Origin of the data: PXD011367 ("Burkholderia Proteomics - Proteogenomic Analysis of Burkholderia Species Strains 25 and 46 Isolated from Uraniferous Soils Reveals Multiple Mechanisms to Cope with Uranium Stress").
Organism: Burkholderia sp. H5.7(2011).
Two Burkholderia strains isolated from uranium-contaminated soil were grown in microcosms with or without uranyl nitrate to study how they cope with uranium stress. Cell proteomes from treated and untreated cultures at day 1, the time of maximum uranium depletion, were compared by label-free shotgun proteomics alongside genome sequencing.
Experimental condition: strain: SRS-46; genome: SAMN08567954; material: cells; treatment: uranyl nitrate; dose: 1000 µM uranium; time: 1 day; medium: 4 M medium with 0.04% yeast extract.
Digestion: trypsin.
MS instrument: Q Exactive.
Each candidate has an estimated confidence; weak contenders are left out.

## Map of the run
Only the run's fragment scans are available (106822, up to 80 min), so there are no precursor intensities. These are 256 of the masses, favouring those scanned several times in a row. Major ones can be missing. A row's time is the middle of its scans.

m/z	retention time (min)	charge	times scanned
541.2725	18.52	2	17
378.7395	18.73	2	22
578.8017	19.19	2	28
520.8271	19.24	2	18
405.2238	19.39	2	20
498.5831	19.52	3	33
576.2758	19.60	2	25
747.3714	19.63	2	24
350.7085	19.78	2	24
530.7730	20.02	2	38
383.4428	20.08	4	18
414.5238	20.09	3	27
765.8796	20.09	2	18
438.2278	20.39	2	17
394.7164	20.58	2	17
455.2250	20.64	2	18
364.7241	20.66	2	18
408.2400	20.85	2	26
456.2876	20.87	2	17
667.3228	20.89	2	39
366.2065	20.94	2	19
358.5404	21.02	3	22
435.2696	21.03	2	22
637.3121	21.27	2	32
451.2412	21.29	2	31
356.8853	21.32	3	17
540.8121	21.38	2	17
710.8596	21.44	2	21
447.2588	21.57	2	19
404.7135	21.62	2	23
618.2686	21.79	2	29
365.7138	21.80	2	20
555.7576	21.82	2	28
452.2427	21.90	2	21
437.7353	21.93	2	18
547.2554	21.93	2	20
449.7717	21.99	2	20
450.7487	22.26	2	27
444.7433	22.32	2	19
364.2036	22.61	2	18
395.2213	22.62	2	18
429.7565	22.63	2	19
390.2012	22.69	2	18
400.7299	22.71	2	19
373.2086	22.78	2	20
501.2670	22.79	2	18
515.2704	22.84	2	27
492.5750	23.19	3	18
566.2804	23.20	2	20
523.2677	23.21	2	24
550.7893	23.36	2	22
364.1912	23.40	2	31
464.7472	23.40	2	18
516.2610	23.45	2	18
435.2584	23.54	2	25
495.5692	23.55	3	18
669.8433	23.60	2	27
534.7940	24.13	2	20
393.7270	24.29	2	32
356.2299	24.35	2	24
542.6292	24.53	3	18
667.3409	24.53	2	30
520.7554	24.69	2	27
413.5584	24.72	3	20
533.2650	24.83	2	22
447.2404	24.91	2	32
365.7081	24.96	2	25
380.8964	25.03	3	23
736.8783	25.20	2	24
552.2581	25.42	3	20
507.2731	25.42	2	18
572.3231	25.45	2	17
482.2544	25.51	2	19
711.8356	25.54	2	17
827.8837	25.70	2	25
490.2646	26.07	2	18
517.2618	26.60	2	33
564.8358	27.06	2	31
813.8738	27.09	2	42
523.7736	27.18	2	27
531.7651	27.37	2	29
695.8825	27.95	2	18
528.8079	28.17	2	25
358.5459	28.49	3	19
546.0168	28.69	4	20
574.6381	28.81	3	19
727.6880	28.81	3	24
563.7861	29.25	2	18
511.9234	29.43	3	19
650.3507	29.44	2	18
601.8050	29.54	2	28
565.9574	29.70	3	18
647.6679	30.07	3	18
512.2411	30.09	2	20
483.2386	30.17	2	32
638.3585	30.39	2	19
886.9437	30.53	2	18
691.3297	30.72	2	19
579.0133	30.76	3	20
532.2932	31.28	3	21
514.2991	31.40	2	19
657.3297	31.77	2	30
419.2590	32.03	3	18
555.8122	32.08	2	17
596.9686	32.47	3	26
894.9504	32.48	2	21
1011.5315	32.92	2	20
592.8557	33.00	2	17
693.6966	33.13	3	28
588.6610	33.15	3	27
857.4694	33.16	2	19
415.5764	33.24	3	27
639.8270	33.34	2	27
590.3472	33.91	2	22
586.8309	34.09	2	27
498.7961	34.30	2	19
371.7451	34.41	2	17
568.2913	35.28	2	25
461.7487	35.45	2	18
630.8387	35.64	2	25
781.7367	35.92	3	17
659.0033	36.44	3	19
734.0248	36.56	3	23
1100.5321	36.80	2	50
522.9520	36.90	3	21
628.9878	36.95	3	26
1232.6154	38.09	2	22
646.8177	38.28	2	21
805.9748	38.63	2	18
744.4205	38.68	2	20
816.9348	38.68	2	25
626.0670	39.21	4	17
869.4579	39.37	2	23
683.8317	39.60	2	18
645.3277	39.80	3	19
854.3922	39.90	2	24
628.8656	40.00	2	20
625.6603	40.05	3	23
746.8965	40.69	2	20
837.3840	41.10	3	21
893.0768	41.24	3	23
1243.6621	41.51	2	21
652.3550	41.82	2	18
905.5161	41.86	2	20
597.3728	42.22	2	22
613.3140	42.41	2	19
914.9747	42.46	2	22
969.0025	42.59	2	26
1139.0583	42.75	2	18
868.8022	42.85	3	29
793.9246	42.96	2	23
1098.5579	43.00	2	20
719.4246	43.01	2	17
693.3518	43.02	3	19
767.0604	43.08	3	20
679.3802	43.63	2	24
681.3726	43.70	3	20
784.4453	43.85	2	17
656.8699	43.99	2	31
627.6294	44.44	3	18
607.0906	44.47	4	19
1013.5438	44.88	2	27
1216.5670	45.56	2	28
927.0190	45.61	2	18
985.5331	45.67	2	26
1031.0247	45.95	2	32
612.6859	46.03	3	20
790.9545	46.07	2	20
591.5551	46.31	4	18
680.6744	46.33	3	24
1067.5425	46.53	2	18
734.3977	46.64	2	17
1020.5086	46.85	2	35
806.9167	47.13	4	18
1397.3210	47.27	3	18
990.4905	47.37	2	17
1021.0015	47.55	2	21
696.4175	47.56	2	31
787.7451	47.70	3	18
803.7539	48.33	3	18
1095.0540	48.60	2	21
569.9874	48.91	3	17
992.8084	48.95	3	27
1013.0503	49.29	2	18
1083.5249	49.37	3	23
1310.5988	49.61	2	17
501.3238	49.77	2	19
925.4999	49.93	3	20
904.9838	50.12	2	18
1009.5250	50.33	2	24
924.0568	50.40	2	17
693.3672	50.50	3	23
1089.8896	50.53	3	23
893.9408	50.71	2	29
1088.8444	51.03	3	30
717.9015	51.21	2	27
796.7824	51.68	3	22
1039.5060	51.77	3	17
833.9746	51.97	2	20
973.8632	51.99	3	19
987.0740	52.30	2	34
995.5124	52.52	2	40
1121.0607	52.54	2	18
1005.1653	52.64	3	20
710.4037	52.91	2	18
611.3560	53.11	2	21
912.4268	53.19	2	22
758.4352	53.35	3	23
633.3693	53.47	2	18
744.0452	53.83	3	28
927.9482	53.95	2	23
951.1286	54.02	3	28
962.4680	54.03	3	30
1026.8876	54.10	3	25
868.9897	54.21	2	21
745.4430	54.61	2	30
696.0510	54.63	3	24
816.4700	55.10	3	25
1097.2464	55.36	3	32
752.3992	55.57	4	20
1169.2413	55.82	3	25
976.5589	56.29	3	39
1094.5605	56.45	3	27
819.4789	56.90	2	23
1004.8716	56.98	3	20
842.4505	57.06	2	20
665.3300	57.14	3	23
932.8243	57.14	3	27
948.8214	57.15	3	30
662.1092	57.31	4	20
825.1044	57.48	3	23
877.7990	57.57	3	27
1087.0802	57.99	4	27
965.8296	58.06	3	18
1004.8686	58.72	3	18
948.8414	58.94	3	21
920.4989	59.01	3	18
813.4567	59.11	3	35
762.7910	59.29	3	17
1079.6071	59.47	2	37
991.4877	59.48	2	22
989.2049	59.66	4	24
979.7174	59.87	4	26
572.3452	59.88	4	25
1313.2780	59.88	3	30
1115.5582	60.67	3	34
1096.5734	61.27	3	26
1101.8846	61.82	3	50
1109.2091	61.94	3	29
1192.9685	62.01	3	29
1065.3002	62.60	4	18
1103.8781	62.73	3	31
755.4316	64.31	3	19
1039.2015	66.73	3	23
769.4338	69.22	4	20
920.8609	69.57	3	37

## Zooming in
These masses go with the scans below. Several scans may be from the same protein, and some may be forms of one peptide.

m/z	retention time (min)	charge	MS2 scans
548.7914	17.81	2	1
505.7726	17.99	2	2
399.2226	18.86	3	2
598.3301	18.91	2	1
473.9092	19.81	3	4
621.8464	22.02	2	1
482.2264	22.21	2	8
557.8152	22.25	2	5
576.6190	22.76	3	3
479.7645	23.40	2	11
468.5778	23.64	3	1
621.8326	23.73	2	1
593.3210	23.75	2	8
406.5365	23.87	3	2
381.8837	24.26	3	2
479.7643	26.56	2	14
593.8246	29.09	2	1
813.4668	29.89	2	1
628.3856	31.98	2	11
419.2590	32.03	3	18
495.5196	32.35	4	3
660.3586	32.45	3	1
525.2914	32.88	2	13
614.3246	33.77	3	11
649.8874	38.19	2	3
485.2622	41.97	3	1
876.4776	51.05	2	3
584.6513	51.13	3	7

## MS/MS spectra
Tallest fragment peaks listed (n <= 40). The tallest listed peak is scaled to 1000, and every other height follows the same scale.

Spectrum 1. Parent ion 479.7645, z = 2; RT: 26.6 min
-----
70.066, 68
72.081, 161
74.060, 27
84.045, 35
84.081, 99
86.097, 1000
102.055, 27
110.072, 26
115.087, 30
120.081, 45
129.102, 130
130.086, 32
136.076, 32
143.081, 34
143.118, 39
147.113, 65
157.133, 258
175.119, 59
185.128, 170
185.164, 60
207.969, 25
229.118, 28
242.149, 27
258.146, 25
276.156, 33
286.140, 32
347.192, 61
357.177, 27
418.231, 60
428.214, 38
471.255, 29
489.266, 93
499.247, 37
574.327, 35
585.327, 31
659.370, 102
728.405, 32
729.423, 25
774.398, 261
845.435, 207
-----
Proposed sequence: IADGLAAAEK
ID confidence: 99%
Ion assignments: imm(E-H2O) 84.045, imm(K-NH3) 84.081, imm(L/I) 86.097, imm(E) 102.055, int AA-CO 115.087, y_1-H2O 129.102, y_1-NH3 130.086, int AA 143.081, y_1 147.113, a_2 157.133, b_2 185.128, int GLA 242.149, y_2-H2O 258.146, y_2 276.156, int DGL 286.140, y_3 347.192, b_4 357.177, y_4 418.231, y_5 489.266, y_6-NH3 585.327, y_7 659.370, y_8 774.398, y_9 845.435

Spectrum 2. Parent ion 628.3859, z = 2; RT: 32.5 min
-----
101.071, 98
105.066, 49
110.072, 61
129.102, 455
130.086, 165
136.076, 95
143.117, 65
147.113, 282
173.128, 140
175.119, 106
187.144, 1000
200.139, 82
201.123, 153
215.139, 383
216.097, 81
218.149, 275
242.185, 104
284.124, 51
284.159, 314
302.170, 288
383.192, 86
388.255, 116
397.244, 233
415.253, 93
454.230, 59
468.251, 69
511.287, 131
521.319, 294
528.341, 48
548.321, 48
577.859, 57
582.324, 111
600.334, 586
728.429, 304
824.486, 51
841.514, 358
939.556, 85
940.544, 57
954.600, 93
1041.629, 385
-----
Proposed sequence: TLSIIKPDAVAK
ID confidence: 99%
Ion assignments: y_1-H2O 129.102, y_1-NH3 130.086, y_1 147.113, a_2 187.144, y_2-H2O 200.139, y_2-NH3 201.123, b_2 215.139, y_2 218.149, int IK 242.185, int PDA 284.124, b_3-H2O 284.159, b_3 302.170, int PDAV 383.192, y_4 388.255, b_4-H2O 397.244, b_4 415.253, int PDAVA 454.230, y_10++ 521.319, b_5 528.341, y_11++ 577.859, y_6-H2O 582.324, y_6 600.334, y_7 728.429, y_8-NH3 824.486, y_8 841.514, b_9 939.556, y_9 954.600, y_10 1041.629

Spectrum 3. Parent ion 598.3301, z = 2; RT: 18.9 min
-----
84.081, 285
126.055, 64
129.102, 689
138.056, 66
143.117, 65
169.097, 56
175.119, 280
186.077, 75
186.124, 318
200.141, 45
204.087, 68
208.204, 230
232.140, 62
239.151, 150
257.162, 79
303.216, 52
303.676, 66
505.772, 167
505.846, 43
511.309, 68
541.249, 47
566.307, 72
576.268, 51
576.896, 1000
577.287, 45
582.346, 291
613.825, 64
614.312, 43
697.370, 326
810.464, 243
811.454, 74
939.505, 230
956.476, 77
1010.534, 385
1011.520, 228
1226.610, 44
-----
Proposed sequence: GKAELDAAHKR
ID confidence: 99%
Ion assignments: imm(K-NH3) 84.081, b_2-NH3 169.097, y_1 175.119, b_2 186.124, int KA 200.141, b_3-H2O 239.151, b_3 257.162, y_2 303.216, y_9++ 505.772, y_4 511.309, y_5 582.346, b_6 614.312, y_6 697.370, y_7 810.464, y_8 939.505, y_9 1010.534

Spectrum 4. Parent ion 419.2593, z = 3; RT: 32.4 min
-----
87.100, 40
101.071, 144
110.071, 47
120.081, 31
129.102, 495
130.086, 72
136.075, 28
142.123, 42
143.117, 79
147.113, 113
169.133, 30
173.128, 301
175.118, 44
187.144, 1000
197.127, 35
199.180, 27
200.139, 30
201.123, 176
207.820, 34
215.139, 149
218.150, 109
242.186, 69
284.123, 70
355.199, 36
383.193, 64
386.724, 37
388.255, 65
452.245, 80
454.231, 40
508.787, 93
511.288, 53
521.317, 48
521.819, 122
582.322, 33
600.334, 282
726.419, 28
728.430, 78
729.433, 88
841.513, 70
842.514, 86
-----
Same neutral mass as scan 2, at another charge and at about the same time. The peaks in common include scan 2's b_2, y_1, y_2, y_4, y_6, y_7, y_8 and y_10++.
Proposed sequence: TLSIIKPDAVAK
ID confidence: 99%
Ion assignments: y_1-H2O 129.102, y_1-NH3 130.086, y_1 147.113, a_2 187.144, b_2-H2O 197.127, y_2-H2O 200.139, y_2-NH3 201.123, b_2 215.139, y_2 218.150, int IK 242.186, int PDA 284.123, int PDAV 383.193, y_4 388.255, int PDAVA 454.231, y_10++ 521.317, y_6-H2O 582.322, y_6 600.334, y_7 728.430, y_8 841.513

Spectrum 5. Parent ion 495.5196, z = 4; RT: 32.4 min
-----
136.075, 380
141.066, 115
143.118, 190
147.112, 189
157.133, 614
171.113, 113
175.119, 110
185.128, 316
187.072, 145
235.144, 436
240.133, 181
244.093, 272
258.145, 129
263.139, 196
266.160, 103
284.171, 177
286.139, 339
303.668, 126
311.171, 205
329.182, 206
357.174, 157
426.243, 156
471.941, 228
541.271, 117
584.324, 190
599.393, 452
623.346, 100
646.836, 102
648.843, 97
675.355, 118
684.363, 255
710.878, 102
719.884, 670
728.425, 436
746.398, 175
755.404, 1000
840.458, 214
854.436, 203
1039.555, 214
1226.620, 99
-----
Compared with scan 1, the neutral mass is about 1020.53 Da heavier. Recurring here: scan 1's b_2, b_4 and y_1.
Proposed sequence: IADGLAAAEKGKAELDAAHK
ID confidence: 99%
Ion assignments: int GL-CO 143.118, y_1 147.112, a_2 157.133, int GL 171.113, b_2 185.128, int AD 187.072, int EK-H2O 240.133, int ADG 244.093, int EK 258.145, y_2-H2O 266.160, y_2 284.171, int DGL 286.139, a_4 329.182, b_4 357.174, y_4 426.243, y_5 541.271, y_11++ 584.324, y_12++ 648.843, y_13-H2O++ 675.355, y_13++ 684.363, y_14-H2O++ 710.878, b_15++ 719.884, y_15-H2O++ 746.398, y_15++ 755.404, y_17++ 840.458, y_8 854.436, y_10 1039.555

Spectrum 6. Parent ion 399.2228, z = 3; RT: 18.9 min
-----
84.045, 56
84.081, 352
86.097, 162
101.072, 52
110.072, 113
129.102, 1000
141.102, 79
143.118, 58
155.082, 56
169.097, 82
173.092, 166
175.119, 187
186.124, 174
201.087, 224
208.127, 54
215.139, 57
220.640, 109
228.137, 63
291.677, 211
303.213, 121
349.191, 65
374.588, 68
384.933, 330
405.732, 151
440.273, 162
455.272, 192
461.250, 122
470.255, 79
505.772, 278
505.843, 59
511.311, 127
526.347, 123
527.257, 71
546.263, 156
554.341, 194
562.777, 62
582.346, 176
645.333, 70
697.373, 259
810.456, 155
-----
The same neutral mass as scan 3, in a different charge state and at about the same time. The peaks in common include scan 3's b_2, y_1, y_2, y_4, y_5, y_6, y_7 and y_9++.
Proposed sequence: GKAELDAAHKR
ID confidence: 99%
Ion assignments: imm(E-H2O) 84.045, imm(K-NH3) 84.081, imm(L/I) 86.097, imm(H) 110.072, b_2-NH3 169.097, int AE-CO 173.092, y_1 175.119, b_2 186.124, int AE 201.087, y_3++ 220.640, y_5++ 291.677, y_2 303.213, y_6++ 349.191, y_7++ 405.732, y_3 440.273, y_8-H2O++ 461.250, y_8++ 470.255, y_9++ 505.772, y_4 511.311, y_5 582.346, y_6 697.373, y_7 810.456

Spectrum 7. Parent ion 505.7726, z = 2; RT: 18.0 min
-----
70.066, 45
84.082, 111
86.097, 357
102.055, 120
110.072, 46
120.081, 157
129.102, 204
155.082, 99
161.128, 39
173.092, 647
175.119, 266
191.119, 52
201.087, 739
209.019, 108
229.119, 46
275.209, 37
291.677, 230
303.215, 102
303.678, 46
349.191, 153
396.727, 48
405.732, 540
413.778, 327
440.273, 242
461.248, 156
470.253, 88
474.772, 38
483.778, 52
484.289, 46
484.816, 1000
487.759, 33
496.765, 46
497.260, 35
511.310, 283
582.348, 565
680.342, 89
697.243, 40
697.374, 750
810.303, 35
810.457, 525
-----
Against scan 3, the neutral mass is about 185.12 Da lighter. The peaks in common include scan 3's y_1, y_2, y_4, y_5, y_6 and y_7.
Proposed sequence: AELDAAHKR
ID confidence: 99%
Ion assignments: imm(K-NH3) 84.082, imm(L/I) 86.097, imm(E) 102.055, imm(H) 110.072, a_2 173.092, y_1 175.119, b_2 201.087, int LD 229.119, y_5++ 291.677, y_2 303.215, y_6++ 349.191, y_7-H2O++ 396.727, y_7++ 405.732, y_3 440.273, y_8-H2O++ 461.248, y_8++ 470.253, precursor-H2O++ 496.765, precursor-NH3++ 497.260, y_4 511.310, y_5 582.348, y_6-NH3 680.342, y_6 697.374, y_7 810.457

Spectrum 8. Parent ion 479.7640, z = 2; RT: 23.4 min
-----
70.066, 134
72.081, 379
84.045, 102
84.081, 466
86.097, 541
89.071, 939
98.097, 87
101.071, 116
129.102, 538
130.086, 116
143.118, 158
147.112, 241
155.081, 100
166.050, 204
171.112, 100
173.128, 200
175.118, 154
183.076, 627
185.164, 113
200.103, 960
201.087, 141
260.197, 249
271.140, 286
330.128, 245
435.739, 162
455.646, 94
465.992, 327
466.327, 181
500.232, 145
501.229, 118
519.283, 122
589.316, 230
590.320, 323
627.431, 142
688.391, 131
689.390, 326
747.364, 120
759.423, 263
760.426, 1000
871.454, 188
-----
Proposed sequence: AQAVAEEIK
ID confidence: 99%
Ion assignments: imm(V) 72.081, imm(E-H2O) 84.045, imm(K-NH3) 84.081, imm(L/I) 86.097, imm(Q) 101.071, y_1-H2O 129.102, y_1-NH3 130.086, y_1 147.112, b_2-NH3 183.076, b_2 200.103, y_2 260.197, b_3 271.140, int AEE 330.128, y_5 589.316, y_6 688.391, y_7 759.423

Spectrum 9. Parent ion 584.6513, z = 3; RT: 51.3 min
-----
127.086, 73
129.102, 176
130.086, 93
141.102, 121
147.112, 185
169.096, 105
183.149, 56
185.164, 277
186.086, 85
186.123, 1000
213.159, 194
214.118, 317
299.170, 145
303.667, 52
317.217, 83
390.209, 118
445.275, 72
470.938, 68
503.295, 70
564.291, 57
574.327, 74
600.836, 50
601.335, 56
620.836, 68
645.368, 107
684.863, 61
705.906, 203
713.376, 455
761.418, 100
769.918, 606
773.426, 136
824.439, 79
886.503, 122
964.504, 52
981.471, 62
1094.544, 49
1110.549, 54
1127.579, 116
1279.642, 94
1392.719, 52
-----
Proposed sequence: NVIGQIYSRFEGAGLK
ID confidence: 99%
Ion assignments: y_1-H2O 129.102, y_1-NH3 130.086, y_1 147.112, int GQ 186.086, a_2 186.123, b_2 214.118, int IGQ 299.170, y_3 317.217, y_5 445.275, y_10++ 564.291, y_11++ 620.836, y_12++ 684.863, y_13++ 713.376, y_14++ 769.918, y_10-NH3 1110.549, y_10 1127.579
Probably co-isolated: VLEPLADKLQAALGASR, 3+, precursor 584.67. Ions: b_2 213.159, y_4 390.209, y_5 503.295, y_6 574.327, y_7 645.368, y_8 773.426, y_9 886.503

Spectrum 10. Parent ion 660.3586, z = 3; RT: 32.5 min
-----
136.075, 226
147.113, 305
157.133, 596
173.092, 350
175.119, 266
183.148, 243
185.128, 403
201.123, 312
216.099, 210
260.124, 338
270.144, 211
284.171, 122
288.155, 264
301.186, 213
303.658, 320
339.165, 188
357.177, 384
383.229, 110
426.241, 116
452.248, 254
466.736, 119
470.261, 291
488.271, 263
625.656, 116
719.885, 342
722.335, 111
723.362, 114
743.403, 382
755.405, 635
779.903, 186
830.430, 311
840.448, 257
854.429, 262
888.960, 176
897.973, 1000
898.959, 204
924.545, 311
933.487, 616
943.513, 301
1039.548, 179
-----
Same neutral mass as scan 5, in a different charge state and at about the same time. Recurring here: that scan's b_4, y_1, y_2, y_4, y_8, y_10, y_15++ and y_17++.
Proposed sequence: IADGLAAAEKGKAELDAAHK
ID confidence: 99%
Ion assignments: y_1 147.113, a_2 157.133, b_2 185.128, y_2 284.171, b_4-H2O 339.165, b_4 357.177, y_4 426.241, b_5-H2O 452.248, b_5 470.261, y_15++ 755.405, y_17++ 840.448, y_8 854.429, y_18-H2O++ 888.960, y_18++ 897.973, y_19++ 933.487, y_10 1039.548

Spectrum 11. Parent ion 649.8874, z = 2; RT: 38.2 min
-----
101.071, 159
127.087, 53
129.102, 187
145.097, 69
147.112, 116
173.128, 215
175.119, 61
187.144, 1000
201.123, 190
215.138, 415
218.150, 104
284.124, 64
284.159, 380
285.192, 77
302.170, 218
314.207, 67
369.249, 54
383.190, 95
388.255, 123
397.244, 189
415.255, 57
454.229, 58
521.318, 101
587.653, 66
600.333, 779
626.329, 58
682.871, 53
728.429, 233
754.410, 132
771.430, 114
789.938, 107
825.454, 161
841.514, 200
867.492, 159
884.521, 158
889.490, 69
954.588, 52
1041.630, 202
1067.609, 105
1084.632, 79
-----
Against scan 2, the neutral mass is about 43.00 Da heavier. Recurring here: scan 2's b_2, b_3, b_4, y_1, y_2, y_4 and y_6. Shifted by that mass: that scan's y_7 to 771.430, y_8 to 884.521, y_10 to 1084.632.
Proposed sequence: TLSIIK[+43.0058]PDAVAK
ID confidence: 90%
Ion assignments: y_1-H2O 129.102, y_1 147.112, a_2 187.144, y_2-NH3 201.123, b_2 215.138, y_2 218.150, int PDA 284.124, b_3-H2O 284.159, int IK[+43.0058] 285.192, b_3 302.170, int LSI 314.207, int PDAV 383.190, y_4 388.255, b_4-H2O 397.244, b_4 415.255, int PDAVA 454.229, y_6 600.333, y_7-NH3 754.410, y_7 771.430, y_8-NH3 867.492, y_8 884.521, y_10-NH3 1067.609, y_10 1084.632

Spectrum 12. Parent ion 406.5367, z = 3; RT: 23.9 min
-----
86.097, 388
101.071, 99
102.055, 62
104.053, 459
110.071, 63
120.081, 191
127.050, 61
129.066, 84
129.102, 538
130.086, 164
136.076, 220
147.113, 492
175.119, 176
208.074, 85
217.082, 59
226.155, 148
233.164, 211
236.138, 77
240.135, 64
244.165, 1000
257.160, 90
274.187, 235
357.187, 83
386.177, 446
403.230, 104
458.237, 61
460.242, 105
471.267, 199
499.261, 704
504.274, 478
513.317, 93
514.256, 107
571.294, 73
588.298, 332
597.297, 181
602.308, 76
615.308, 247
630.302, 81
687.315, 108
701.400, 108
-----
Proposed sequence: NRDLMGATDPK
ID confidence: 99%
Ion assignments: imm(L/I) 86.097, int GA-CO 101.071, imm(M) 104.053, int GA 129.066, y_1-H2O 129.102, y_1-NH3 130.086, y_1 147.113, int TD 217.082, y_2-H2O 226.155, y_2 244.165, b_3 386.177, y_4 460.242, a_4 471.267, b_4 499.261, y_6 588.298, a_5 602.308, b_5 630.302

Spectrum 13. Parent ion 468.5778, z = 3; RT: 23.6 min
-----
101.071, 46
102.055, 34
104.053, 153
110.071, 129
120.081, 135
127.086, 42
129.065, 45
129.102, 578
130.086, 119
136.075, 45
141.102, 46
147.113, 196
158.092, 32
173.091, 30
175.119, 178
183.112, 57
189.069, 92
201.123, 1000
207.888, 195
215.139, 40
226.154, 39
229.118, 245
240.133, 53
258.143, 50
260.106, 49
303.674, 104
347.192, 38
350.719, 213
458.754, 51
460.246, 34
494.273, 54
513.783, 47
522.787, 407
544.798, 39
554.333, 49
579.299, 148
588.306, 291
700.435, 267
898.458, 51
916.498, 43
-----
Proposed sequence: DLMGATDPKKAEK
ID confidence: 99%
Ion assignments: int GA-CO 101.071, imm(E) 102.055, imm(M) 104.053, int GA 129.065, y_1-H2O 129.102, y_1-NH3 130.086, y_1 147.113, int AT 173.091, int MG 189.069, a_2 201.123, int PK 226.154, b_2 229.118, y_2-H2O 258.143, int MGA 260.106, y_3 347.192, y_6++ 350.719, y_8++ 458.754, y_9++ 494.273, y_10-H2O++ 513.783, y_10++ 522.787, y_11-H2O++ 579.299, y_11++ 588.306, y_6 700.435, y_8 916.498

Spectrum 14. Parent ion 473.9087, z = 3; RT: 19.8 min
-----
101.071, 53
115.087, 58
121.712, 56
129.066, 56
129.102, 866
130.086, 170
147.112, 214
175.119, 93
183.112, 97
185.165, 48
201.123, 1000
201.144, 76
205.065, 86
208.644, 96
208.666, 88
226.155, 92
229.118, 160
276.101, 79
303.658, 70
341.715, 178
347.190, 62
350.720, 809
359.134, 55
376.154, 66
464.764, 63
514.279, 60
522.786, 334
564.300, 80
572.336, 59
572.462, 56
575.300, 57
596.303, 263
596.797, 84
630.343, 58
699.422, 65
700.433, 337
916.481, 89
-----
Relative to scan 13, the neutral mass is about 15.99 Da heavier. The peaks in common include scan 13's b_2, y_1, y_3, y_6, y_6++ and y_10++. Moved by the same mass, divided by the ion's charge: that scan's y_11++ to 596.303.
Proposed sequence: DLM[+15.9949]GATDPKKAEK
ID confidence: 90%
Ion assignments: int GA-CO 101.071, int GA 129.066, y_1-H2O 129.102, y_1-NH3 130.086, y_1 147.112, a_2 201.123, int M[+15.9949]G 205.065, int PK 226.155, b_2 229.118, int M[+15.9949]GA 276.101, y_6-H2O++ 341.715, y_3 347.190, y_6++ 350.720, b_3 376.154, y_10++ 522.786, y_11-CH4SO++ 564.300, y_11++ 596.303, y_6 700.433

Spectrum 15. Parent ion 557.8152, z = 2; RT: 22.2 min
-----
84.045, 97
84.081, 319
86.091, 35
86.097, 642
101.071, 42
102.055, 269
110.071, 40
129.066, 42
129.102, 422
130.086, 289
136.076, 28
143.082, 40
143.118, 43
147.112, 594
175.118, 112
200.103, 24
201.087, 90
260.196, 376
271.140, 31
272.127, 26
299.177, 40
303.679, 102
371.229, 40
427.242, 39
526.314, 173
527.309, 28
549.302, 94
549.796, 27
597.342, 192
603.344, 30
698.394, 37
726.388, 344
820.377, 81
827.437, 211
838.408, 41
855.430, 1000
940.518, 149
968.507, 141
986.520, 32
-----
Relative to scan 8, this peptide measures about 156.10 Da heavier. Recurring here: that scan's y_1 and y_2. Moved by the same mass: scan 8's b_3 to 427.242 (b_4 here).
Proposed sequence: RAQAVAEEIK
ID confidence: 98%
Ion assignments: imm(E-H2O) 84.045, imm(K-NH3) 84.081, imm(L/I) 86.097, imm(Q) 101.071, imm(E) 102.055, y_1-H2O 129.102, y_1-NH3 130.086, y_1 147.112, int AQ 200.103, int AE 201.087, y_2 260.196, int AQA 271.140, b_6++ 299.177, y_3-H2O 371.229, b_4 427.242, b_5 526.314, precursor-NH3++ 549.302, b_6 597.342, a_7 698.394, b_7 726.388, a_8 827.437, b_8-NH3 838.408, b_8 855.430, y_9-H2O 940.518, b_9 968.507

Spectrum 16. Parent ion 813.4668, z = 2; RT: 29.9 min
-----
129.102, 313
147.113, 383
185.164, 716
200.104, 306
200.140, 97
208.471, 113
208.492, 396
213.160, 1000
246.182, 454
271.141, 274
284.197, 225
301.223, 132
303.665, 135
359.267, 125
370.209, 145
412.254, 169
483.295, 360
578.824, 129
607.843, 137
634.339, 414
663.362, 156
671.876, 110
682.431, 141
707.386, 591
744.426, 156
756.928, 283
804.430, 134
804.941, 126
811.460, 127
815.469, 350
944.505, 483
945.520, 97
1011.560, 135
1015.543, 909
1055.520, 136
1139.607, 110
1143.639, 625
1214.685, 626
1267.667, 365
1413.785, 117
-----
Proposed sequence: IVAQAKAEAEQQIVK
ID confidence: 99%
Ion assignments: y_1-H2O 129.102, y_1 147.113, a_2 185.164, int AQ 200.104, int AK 200.140, b_2 213.160, y_2 246.182, int AQA 271.141, b_3 284.197, y_3 359.267, int QQI 370.209, b_4 412.254, b_5 483.295, y_11++ 607.843, b_12++ 634.339, y_12-NH3++ 663.362, y_12++ 671.876, b_7 682.431, y_13++ 707.386, y_6 744.426, y_14++ 756.928, precursor-NH3++ 804.941, b_8 811.460, y_7 815.469, y_8 944.505, b_10 1011.560, y_9 1015.543, b_11 1139.607, y_10 1143.639, y_11 1214.685, b_12 1267.667, y_13 1413.785

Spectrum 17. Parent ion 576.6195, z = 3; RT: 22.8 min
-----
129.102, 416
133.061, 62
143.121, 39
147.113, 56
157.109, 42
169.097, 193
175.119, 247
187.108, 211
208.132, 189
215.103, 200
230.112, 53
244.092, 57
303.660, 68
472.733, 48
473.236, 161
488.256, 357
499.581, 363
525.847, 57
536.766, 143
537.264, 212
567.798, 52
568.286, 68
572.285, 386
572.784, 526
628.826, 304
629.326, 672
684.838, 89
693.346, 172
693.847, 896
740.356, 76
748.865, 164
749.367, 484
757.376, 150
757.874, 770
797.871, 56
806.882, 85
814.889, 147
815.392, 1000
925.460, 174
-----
Proposed sequence: VDQELAQARNDGQQR
ID confidence: 99%
Ion assignments: y_1-H2O 157.109, y_1 175.119, a_2 187.108, b_2 215.103, y_8++ 472.733, y_4 488.256, y_9++ 536.766, y_10++ 572.285, y_10++ isotope 572.784, y_11++ 628.826, y_12-NH3++ 684.838, y_12++ 693.346, y_13-NH3++ 748.865, y_13++ 757.376, y_14++ 814.889

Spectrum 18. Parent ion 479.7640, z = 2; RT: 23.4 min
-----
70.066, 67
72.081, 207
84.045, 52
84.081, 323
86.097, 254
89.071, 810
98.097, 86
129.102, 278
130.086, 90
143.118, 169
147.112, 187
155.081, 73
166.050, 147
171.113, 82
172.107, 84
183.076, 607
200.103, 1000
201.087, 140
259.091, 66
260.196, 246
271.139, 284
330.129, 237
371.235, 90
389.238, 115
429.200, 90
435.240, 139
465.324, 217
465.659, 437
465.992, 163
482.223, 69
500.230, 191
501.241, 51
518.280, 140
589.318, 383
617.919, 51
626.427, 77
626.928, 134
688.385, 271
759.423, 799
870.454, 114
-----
Same precursor as scan 8 and at about the same time. Recurring here: that scan's b_2, b_3, y_1, y_2, y_5, y_6 and y_7.
Proposed sequence: AQAVAEEIK
ID confidence: 99%
Ion assignments: imm(V) 72.081, imm(E-H2O) 84.045, imm(K-NH3) 84.081, imm(L/I) 86.097, y_1-H2O 129.102, y_1-NH3 130.086, int AV-CO 143.118, y_1 147.112, int AV 171.113, a_2 172.107, b_2-NH3 183.076, b_2 200.103, int AE 201.087, int EE 259.091, y_2 260.196, b_3 271.139, int AEE 330.129, y_3 389.238, y_8-H2O++ 435.240, y_4 518.280, y_5 589.318, y_6 688.385, y_7 759.423, y_8-NH3 870.454

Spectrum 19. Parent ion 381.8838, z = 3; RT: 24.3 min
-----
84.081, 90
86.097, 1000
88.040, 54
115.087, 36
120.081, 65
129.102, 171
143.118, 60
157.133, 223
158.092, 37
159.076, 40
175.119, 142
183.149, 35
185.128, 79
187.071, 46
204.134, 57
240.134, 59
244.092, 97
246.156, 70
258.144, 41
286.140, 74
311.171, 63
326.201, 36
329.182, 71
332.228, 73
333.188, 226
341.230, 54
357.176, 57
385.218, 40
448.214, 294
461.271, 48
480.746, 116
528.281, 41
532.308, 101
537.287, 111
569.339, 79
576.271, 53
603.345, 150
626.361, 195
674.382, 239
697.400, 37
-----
Against scan 1, this peptide measures about 185.12 Da heavier. Shared peaks include scan 1's b_2 and b_4. Moved by the same mass: scan 1's y_1 to 332.228 (y_3 here), y_2 to 461.271 (y_4 here), y_3 to 532.308 (y_5 here), y_4 to 603.345 (y_6 here), y_5 to 674.382 (y_7 here).
Proposed sequence: IADGLAAAEKGK
ID confidence: 99%
Ion assignments: imm(K-NH3) 84.081, imm(L/I) 86.097, imm(D) 88.040, y_1-H2O 129.102, a_2 157.133, int AD-CO 159.076, b_2 185.128, int AD 187.071, y_2 204.134, int ADG 244.092, y_5-NH3++ 258.144, int DGL 286.140, y_7-NH3++ 329.182, y_3 332.228, b_4 357.176, y_4 461.271, y_5 532.308, y_6 603.345, y_7 674.382
Probably co-isolated: ALRIDGADSAR, 3+, precursor 382.21. Ions: y_1 175.119, y_2 246.156, y_3 333.188, b_3 341.230, y_4 448.214, b_5 569.339, y_6 576.271, b_6 626.361, b_7 697.400

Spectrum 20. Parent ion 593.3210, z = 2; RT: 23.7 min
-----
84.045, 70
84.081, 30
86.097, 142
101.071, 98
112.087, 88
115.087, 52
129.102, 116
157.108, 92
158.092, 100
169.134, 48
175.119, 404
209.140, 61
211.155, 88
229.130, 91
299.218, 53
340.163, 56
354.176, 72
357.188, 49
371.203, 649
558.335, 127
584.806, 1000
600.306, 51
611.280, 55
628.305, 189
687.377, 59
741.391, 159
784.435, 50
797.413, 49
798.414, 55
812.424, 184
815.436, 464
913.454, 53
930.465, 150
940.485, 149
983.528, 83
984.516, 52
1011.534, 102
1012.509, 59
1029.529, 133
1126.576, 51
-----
Proposed sequence: RVDQELAQAR
ID confidence: 99%
Ion assignments: imm(E-H2O) 84.045, imm(L/I) 86.097, imm(Q) 101.071, imm(R-NH3) 112.087, y_1-H2O 157.108, y_1-NH3 158.092, y_1 175.119, y_2-NH3 229.130, b_3-NH3 354.176, y_3-NH3 357.188, b_3 371.203, y_5 558.335, precursor-NH3++ 584.806, a_5 600.306, b_5-NH3 611.280, b_5 628.305, y_6 687.377, b_6 741.391, a_7 784.435, y_7-NH3 798.414, b_7 812.424, y_7 815.436, y_8 930.465, b_8 940.485, y_9-NH3 1012.509, y_9 1029.529

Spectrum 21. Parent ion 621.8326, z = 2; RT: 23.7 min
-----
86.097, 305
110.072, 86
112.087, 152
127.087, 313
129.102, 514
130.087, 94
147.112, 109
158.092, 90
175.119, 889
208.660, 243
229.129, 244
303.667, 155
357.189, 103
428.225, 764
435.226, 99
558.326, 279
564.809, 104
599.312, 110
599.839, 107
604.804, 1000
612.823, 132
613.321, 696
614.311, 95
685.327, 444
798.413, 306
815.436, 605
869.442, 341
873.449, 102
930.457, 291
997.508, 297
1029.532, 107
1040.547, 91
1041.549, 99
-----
Against scan 20, this peptide measures about 57.02 Da heavier. Shared peaks include scan 20's y_1, y_7, y_8 and y_9. Moved by the same mass: scan 20's b_3 to 428.225, b_5 to 685.327, b_6 to 798.413, b_7 to 869.442, b_8 to 997.508.
Proposed sequence: [+57.0215]-RVDQELAQAR
ID confidence: 85%
Ion assignments: imm(L/I) 86.097, imm(R-NH3) 112.087, y_1-NH3 158.092, y_1 175.119, y_2-NH3 229.129, y_3-NH3 357.189, b_3 428.225, b_7++ 435.226, precursor-H2O++ 612.823, precursor-NH3++ 613.321, b_5 685.327, b_6 798.413, y_7 815.436, b_7 869.442, y_8 930.457, b_8 997.508, y_9 1029.532

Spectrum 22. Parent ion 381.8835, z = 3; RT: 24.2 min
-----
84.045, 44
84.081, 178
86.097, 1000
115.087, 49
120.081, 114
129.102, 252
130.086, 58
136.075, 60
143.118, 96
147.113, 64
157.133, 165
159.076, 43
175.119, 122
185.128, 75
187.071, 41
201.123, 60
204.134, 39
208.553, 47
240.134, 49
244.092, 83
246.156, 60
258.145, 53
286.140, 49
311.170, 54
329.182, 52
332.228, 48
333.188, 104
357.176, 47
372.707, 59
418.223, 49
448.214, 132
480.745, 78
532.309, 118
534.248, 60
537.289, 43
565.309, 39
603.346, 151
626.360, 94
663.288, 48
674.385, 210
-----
The same precursor as scan 19 and at about the same time. Shared peaks include scan 19's b_2, b_4, y_2, y_3, y_5, y_6 and y_7.
Proposed sequence: IADGLAAAEKGK
ID confidence: 99%
Ion assignments: imm(E-H2O) 84.045, imm(K-NH3) 84.081, imm(L/I) 86.097, y_1-H2O 129.102, y_1-NH3 130.086, y_1 147.113, a_2 157.133, int AD-CO 159.076, b_2 185.128, int AD 187.071, y_2 204.134, int ADG 244.092, y_5-NH3++ 258.145, int DGL 286.140, y_7-NH3++ 329.182, y_3 332.228, b_4 357.176, y_5 532.309, y_6 603.346, y_7 674.385

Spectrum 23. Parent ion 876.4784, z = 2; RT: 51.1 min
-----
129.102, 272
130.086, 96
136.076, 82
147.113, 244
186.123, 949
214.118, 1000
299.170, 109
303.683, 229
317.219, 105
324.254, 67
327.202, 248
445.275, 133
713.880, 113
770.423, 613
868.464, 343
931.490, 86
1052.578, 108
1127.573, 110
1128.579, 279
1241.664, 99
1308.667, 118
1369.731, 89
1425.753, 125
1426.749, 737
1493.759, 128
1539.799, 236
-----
Same neutral mass as scan 9, at another charge and at about the same time. Shared peaks include that scan's b_2, y_1, y_3, y_5 and y_10.
Proposed sequence: NVIGQIYSRFEGAGLK
ID confidence: 90%
Ion assignments: y_1-H2O 129.102, y_1-NH3 130.086, imm(Y) 136.076, y_1 147.113, a_2 186.123, b_2 214.118, int IGQ 299.170, y_3 317.219, b_3 327.202, y_5 445.275, b_7-H2O 770.423, y_10 1127.573, y_13 1425.753

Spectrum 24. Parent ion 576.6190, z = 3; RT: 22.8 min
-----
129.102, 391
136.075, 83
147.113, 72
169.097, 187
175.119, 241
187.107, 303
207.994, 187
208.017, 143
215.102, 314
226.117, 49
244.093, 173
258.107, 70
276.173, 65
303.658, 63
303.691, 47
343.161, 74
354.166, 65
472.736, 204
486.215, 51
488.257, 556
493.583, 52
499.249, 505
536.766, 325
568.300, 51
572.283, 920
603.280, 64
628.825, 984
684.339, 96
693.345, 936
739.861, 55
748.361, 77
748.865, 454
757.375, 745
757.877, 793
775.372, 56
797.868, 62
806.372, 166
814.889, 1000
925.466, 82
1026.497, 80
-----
The same precursor as scan 17 and at about the same time. The peaks in common include that scan's y_4, y_8++, y_9++, y_10++, y_11++, y_12++, y_13++ and y_14++.
Proposed sequence: VDQELAQARNDGQQR
ID confidence: 99%
Ion assignments: y_1 175.119, a_2 187.107, b_2 215.102, int DQ 244.093, int QE 258.107, b_3 343.161, y_8++ 472.736, int DQEL 486.215, y_4 488.257, y_9++ 536.766, y_10++ 572.283, y_5 603.280, y_11++ 628.825, y_12-H2O++ 684.339, y_12++ 693.345, y_13-NH3++ 748.865, y_13++ 757.375, y_13++ isotope 757.877, y_14-NH3++ 806.372, y_14++ 814.889

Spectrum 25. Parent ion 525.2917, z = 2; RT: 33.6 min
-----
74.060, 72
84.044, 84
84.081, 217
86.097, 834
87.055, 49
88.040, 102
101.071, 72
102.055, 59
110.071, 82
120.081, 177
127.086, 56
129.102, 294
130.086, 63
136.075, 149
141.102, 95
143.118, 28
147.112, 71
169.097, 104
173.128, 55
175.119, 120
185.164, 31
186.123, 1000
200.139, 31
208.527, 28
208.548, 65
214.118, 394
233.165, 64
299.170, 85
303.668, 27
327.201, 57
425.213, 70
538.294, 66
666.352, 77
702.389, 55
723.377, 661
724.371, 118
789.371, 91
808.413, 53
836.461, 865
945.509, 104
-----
Relative to scan 23, the neutral mass is about 702.37 Da lighter. Shared peaks include that scan's b_2 and b_3. Moved by the same mass: that scan's y_13 to 723.377 (y_6 here).
Proposed sequence: NVIGQIYSR
ID confidence: 99%
Ion assignments: imm(Q-NH3) 84.044, imm(L/I) 86.097, a_1 87.055, imm(Q) 101.071, imm(Y) 136.075, y_1 175.119, a_2 186.123, b_2 214.118, int IGQ 299.170, b_3 327.201, y_3 425.213, y_4 538.294, y_5 666.352, y_6 723.377, y_7 836.461

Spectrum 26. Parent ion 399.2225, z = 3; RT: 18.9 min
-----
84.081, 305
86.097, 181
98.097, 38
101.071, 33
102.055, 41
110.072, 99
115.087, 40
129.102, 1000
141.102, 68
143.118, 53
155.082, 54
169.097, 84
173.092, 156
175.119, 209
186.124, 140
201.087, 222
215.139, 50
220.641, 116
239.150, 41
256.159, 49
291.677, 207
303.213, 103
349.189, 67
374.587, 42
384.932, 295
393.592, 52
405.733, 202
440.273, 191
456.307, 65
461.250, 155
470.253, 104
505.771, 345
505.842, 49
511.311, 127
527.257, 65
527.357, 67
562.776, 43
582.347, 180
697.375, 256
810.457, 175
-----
The same neutral mass as scan 3, at another charge and at about the same time. The peaks in common include scan 3's b_2, y_1, y_2, y_4, y_5, y_6, y_7 and y_9++.
Proposed sequence: GKAELDAAHKR
ID confidence: 99%
Ion assignments: imm(K-NH3) 84.081, imm(L/I) 86.097, imm(E) 102.055, imm(H) 110.072, b_2-NH3 169.097, int AE-CO 173.092, y_1 175.119, b_2 186.124, int AE 201.087, y_3++ 220.641, b_3-H2O 239.150, y_4++ 256.159, y_5++ 291.677, y_2 303.213, y_6++ 349.189, y_7++ 405.733, y_3 440.273, y_8-H2O++ 461.250, y_8++ 470.253, y_9++ 505.771, y_4 511.311, y_5 582.347, y_6 697.375, y_7 810.457

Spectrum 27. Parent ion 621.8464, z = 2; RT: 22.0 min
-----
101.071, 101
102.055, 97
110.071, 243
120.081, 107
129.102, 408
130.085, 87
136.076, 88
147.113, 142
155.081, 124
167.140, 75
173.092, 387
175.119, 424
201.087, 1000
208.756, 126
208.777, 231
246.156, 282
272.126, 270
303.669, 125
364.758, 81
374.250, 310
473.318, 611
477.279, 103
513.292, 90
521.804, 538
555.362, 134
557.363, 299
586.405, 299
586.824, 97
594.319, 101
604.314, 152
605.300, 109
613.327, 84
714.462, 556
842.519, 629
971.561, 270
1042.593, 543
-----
Proposed sequence: AEAEQQIVKAR
ID confidence: 99%
Ion assignments: imm(Q) 101.071, imm(E) 102.055, a_2 173.092, y_1 175.119, b_2 201.087, y_2 246.156, b_3 272.126, y_3 374.250, y_4 473.318, y_8-H2O++ 477.279, y_9-NH3++ 513.292, y_9++ 521.804, y_5 586.405, precursor-NH3++ 613.327, y_6 714.462, y_7 842.519, y_8 971.561, y_9 1042.593

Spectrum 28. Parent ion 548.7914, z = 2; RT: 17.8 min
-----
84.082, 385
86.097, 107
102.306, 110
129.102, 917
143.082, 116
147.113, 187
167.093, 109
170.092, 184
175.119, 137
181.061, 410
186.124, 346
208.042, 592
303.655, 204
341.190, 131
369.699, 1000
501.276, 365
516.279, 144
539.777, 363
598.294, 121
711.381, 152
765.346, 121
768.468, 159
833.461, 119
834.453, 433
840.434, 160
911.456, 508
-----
Relative to scan 3, this peptide measures about 99.08 Da lighter. The peaks in common include scan 3's b_2. Shifted by that mass: that scan's y_6 to 598.294 (y_5 here), y_7 to 711.381 (y_6 here), y_8 to 840.434 (y_7 here), y_9 to 911.456 (y_8 here).
Proposed sequence: GKAELDAAH[+57.0215]K
ID confidence: 70%
Ion assignments: imm(K-NH3) 84.082, imm(L/I) 86.097, y_1-H2O 129.102, int AA 143.082, y_1 147.113, b_2 186.124, y_2 341.190, b_8-H2O++ 369.699, precursor-H2O++ 539.777, y_5 598.294, y_6 711.381, y_7 840.434, y_8 911.456

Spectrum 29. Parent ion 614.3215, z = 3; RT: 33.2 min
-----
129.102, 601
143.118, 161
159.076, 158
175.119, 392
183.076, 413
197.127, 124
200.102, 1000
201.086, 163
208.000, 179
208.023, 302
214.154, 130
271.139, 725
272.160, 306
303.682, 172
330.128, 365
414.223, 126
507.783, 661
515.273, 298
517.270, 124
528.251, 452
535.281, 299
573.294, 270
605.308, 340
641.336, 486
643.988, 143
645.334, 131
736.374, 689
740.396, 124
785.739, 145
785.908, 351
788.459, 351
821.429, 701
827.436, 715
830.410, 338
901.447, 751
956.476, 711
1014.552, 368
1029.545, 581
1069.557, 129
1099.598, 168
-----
Relative to scan 8, this peptide measures about 882.43 Da heavier. Shared peaks include scan 8's b_2 and b_3. Shifted by that mass: that scan's y_1 to 1029.545 (y_10 here).
Proposed sequence: AQAVAEEIKANAQAEAAR
ID confidence: 99%
Ion assignments: y_1 175.119, b_2-NH3 183.076, b_2 200.102, int AE 201.086, b_3 271.139, int AEE 330.128, y_10++ 515.273, y_5 517.270, y_6 645.334, y_14++ 736.374, y_15++ 785.908, y_16++ 821.429, y_8 830.410, y_9 901.447, y_10 1029.545

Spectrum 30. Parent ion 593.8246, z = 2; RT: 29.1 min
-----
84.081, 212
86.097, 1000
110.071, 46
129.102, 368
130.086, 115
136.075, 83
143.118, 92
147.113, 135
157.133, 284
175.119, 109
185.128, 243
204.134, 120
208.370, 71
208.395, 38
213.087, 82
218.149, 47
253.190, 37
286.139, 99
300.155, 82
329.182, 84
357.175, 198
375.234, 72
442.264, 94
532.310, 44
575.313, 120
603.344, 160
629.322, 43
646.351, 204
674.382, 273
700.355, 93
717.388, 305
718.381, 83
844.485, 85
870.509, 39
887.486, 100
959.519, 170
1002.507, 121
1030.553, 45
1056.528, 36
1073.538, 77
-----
Against scan 19, this peptide measures about 43.01 Da heavier. Shared peaks include that scan's b_2, b_4 and y_2. Moved by the same mass: that scan's y_3 to 375.234, y_5 to 575.313, y_6 to 646.351, y_7 to 717.388.
Proposed sequence: IADGLAAAEK[+43.0058]GK
ID confidence: 90%
Ion assignments: imm(K-NH3) 84.081, imm(L/I) 86.097, y_1-H2O 129.102, y_1-NH3 130.086, y_1 147.113, a_2 157.133, b_2 185.128, y_2 204.134, int DGL 286.139, b_3 300.155, a_4 329.182, b_4 357.175, y_3 375.234, y_5 575.313, y_6-NH3 629.322, y_6 646.351, y_7-NH3 700.355, y_7 717.388, y_9 887.486, y_11-NH3 1056.528

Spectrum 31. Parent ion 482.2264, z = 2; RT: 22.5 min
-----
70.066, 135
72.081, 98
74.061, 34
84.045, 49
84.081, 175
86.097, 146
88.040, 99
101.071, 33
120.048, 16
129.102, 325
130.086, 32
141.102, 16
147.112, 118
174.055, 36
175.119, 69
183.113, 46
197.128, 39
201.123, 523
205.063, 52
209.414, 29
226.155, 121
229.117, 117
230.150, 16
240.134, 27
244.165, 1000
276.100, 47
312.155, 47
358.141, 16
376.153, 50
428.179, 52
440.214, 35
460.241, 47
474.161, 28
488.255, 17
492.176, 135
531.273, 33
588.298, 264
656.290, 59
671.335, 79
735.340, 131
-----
Relative to scan 14, the neutral mass is about 456.27 Da lighter. Recurring here: scan 14's b_2, b_3 and y_1. Shifted by that mass: scan 14's y_6 to 244.165 (y_2 here).
Proposed sequence: DLM[+15.9949]GATDPK
ID confidence: 99%
Ion assignments: imm(P) 70.066, imm(T) 74.061, imm(K-NH3) 84.081, imm(L/I) 86.097, a_1 88.040, y_1-H2O 129.102, y_1-NH3 130.086, y_1 147.112, a_2 201.123, int M[+15.9949]G 205.063, y_2-H2O 226.155, b_2 229.117, y_2 244.165, int M[+15.9949]GA 276.100, b_3-CH4SO 312.155, b_3-H2O 358.141, b_3 376.153, b_5-CH4SO 440.214, y_4 460.241, y_5 531.273, y_6 588.298, b_7-CH4SO 656.290, y_7-CH4SO 671.335, y_7 735.340

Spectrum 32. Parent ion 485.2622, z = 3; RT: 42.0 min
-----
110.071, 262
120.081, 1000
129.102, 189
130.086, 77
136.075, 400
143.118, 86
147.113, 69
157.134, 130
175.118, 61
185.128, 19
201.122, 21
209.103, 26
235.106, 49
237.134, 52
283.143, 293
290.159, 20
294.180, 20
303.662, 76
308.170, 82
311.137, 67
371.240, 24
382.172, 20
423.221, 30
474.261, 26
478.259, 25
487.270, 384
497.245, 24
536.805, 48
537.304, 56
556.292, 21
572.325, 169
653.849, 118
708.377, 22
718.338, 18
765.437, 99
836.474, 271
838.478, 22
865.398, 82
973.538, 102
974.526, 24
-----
Proposed sequence: FYAVHAARPFFK
ID confidence: 99%
Ion assignments: imm(H) 110.071, imm(F) 120.081, y_1-H2O 129.102, y_1-NH3 130.086, imm(Y) 136.075, y_1 147.113, int HA 209.103, int YA 235.106, int VH 237.134, a_2 283.143, y_2 294.180, int AVH 308.170, b_2 311.137, b_3 382.172, y_8++ 487.270, y_9++ 536.805, y_9++ isotope 537.304, y_10++ 572.325, y_11++ 653.849, y_6 765.437, y_7 836.474, y_8 973.538

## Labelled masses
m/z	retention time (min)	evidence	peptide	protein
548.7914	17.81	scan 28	GKAELDAAH[+57.0215]K (uncertain)	atpF, if the peptide is right
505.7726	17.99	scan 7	AELDAAHKR	atpF
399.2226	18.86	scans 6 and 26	GKAELDAAHKR	atpF
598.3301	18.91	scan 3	GKAELDAAHKR	atpF
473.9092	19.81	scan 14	DLM[+15.9949]GATDPKKAEK	ndk
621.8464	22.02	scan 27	AEAEQQIVKAR	atpF
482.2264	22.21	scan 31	DLM[+15.9949]GATDPK	ndk
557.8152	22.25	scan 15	RAQAVAEEIK	atpF
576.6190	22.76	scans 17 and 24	VDQELAQARNDGQQR	atpF
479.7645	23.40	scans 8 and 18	AQAVAEEIK	atpF
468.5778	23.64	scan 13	DLMGATDPKKAEK	ndk
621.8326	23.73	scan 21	[+57.0215]-RVDQELAQAR	atpF
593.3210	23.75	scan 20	RVDQELAQAR	atpF
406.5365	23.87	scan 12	NRDLMGATDPK	ndk
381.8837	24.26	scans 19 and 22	IADGLAAAEKGK	atpF
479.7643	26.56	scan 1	IADGLAAAEK	atpF
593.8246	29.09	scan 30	IADGLAAAEK[+43.0058]GK	atpF
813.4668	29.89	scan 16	IVAQAKAEAEQQIVK	atpF
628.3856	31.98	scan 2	TLSIIKPDAVAK	ndk
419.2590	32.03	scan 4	TLSIIKPDAVAK	ndk
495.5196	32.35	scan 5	IADGLAAAEKGKAELDAAHK	atpF
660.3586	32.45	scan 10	IADGLAAAEKGKAELDAAHK	atpF
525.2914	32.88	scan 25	NVIGQIYSR	ndk
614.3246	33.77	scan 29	AQAVAEEIKANAQAEAAR	atpF
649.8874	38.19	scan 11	TLSIIK[+43.0058]PDAVAK	ndk
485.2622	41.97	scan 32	FYAVHAARPFFK	ndk
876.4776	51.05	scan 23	NVIGQIYSRFEGAGLK	ndk
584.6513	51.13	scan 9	NVIGQIYSRFEGAGLK	ndk

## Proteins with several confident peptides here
- Scans 1, 3, 5, 6, 7, 8, 10, 15, 16, 17, 18, 19, 20, 21, 22, 24, 26, 27, 29 and 30: 12 peptides of ATP synthase subunit b (atpF, A0A119HCR3, Burkholderia ubonensis). These scans cover residues 40-75 and 82-117 of its 156 residues. Scan 28 may belong here too.
- Scans 2, 4, 9, 11, 12, 13, 14, 23, 25, 31 and 32: 7 peptides of Nucleoside diphosphate kinase (ndk, A0AA88Z451, Burkholderia cepacia). These scans cover residues 6-33, 50-61 and 86-100 of its 141 residues.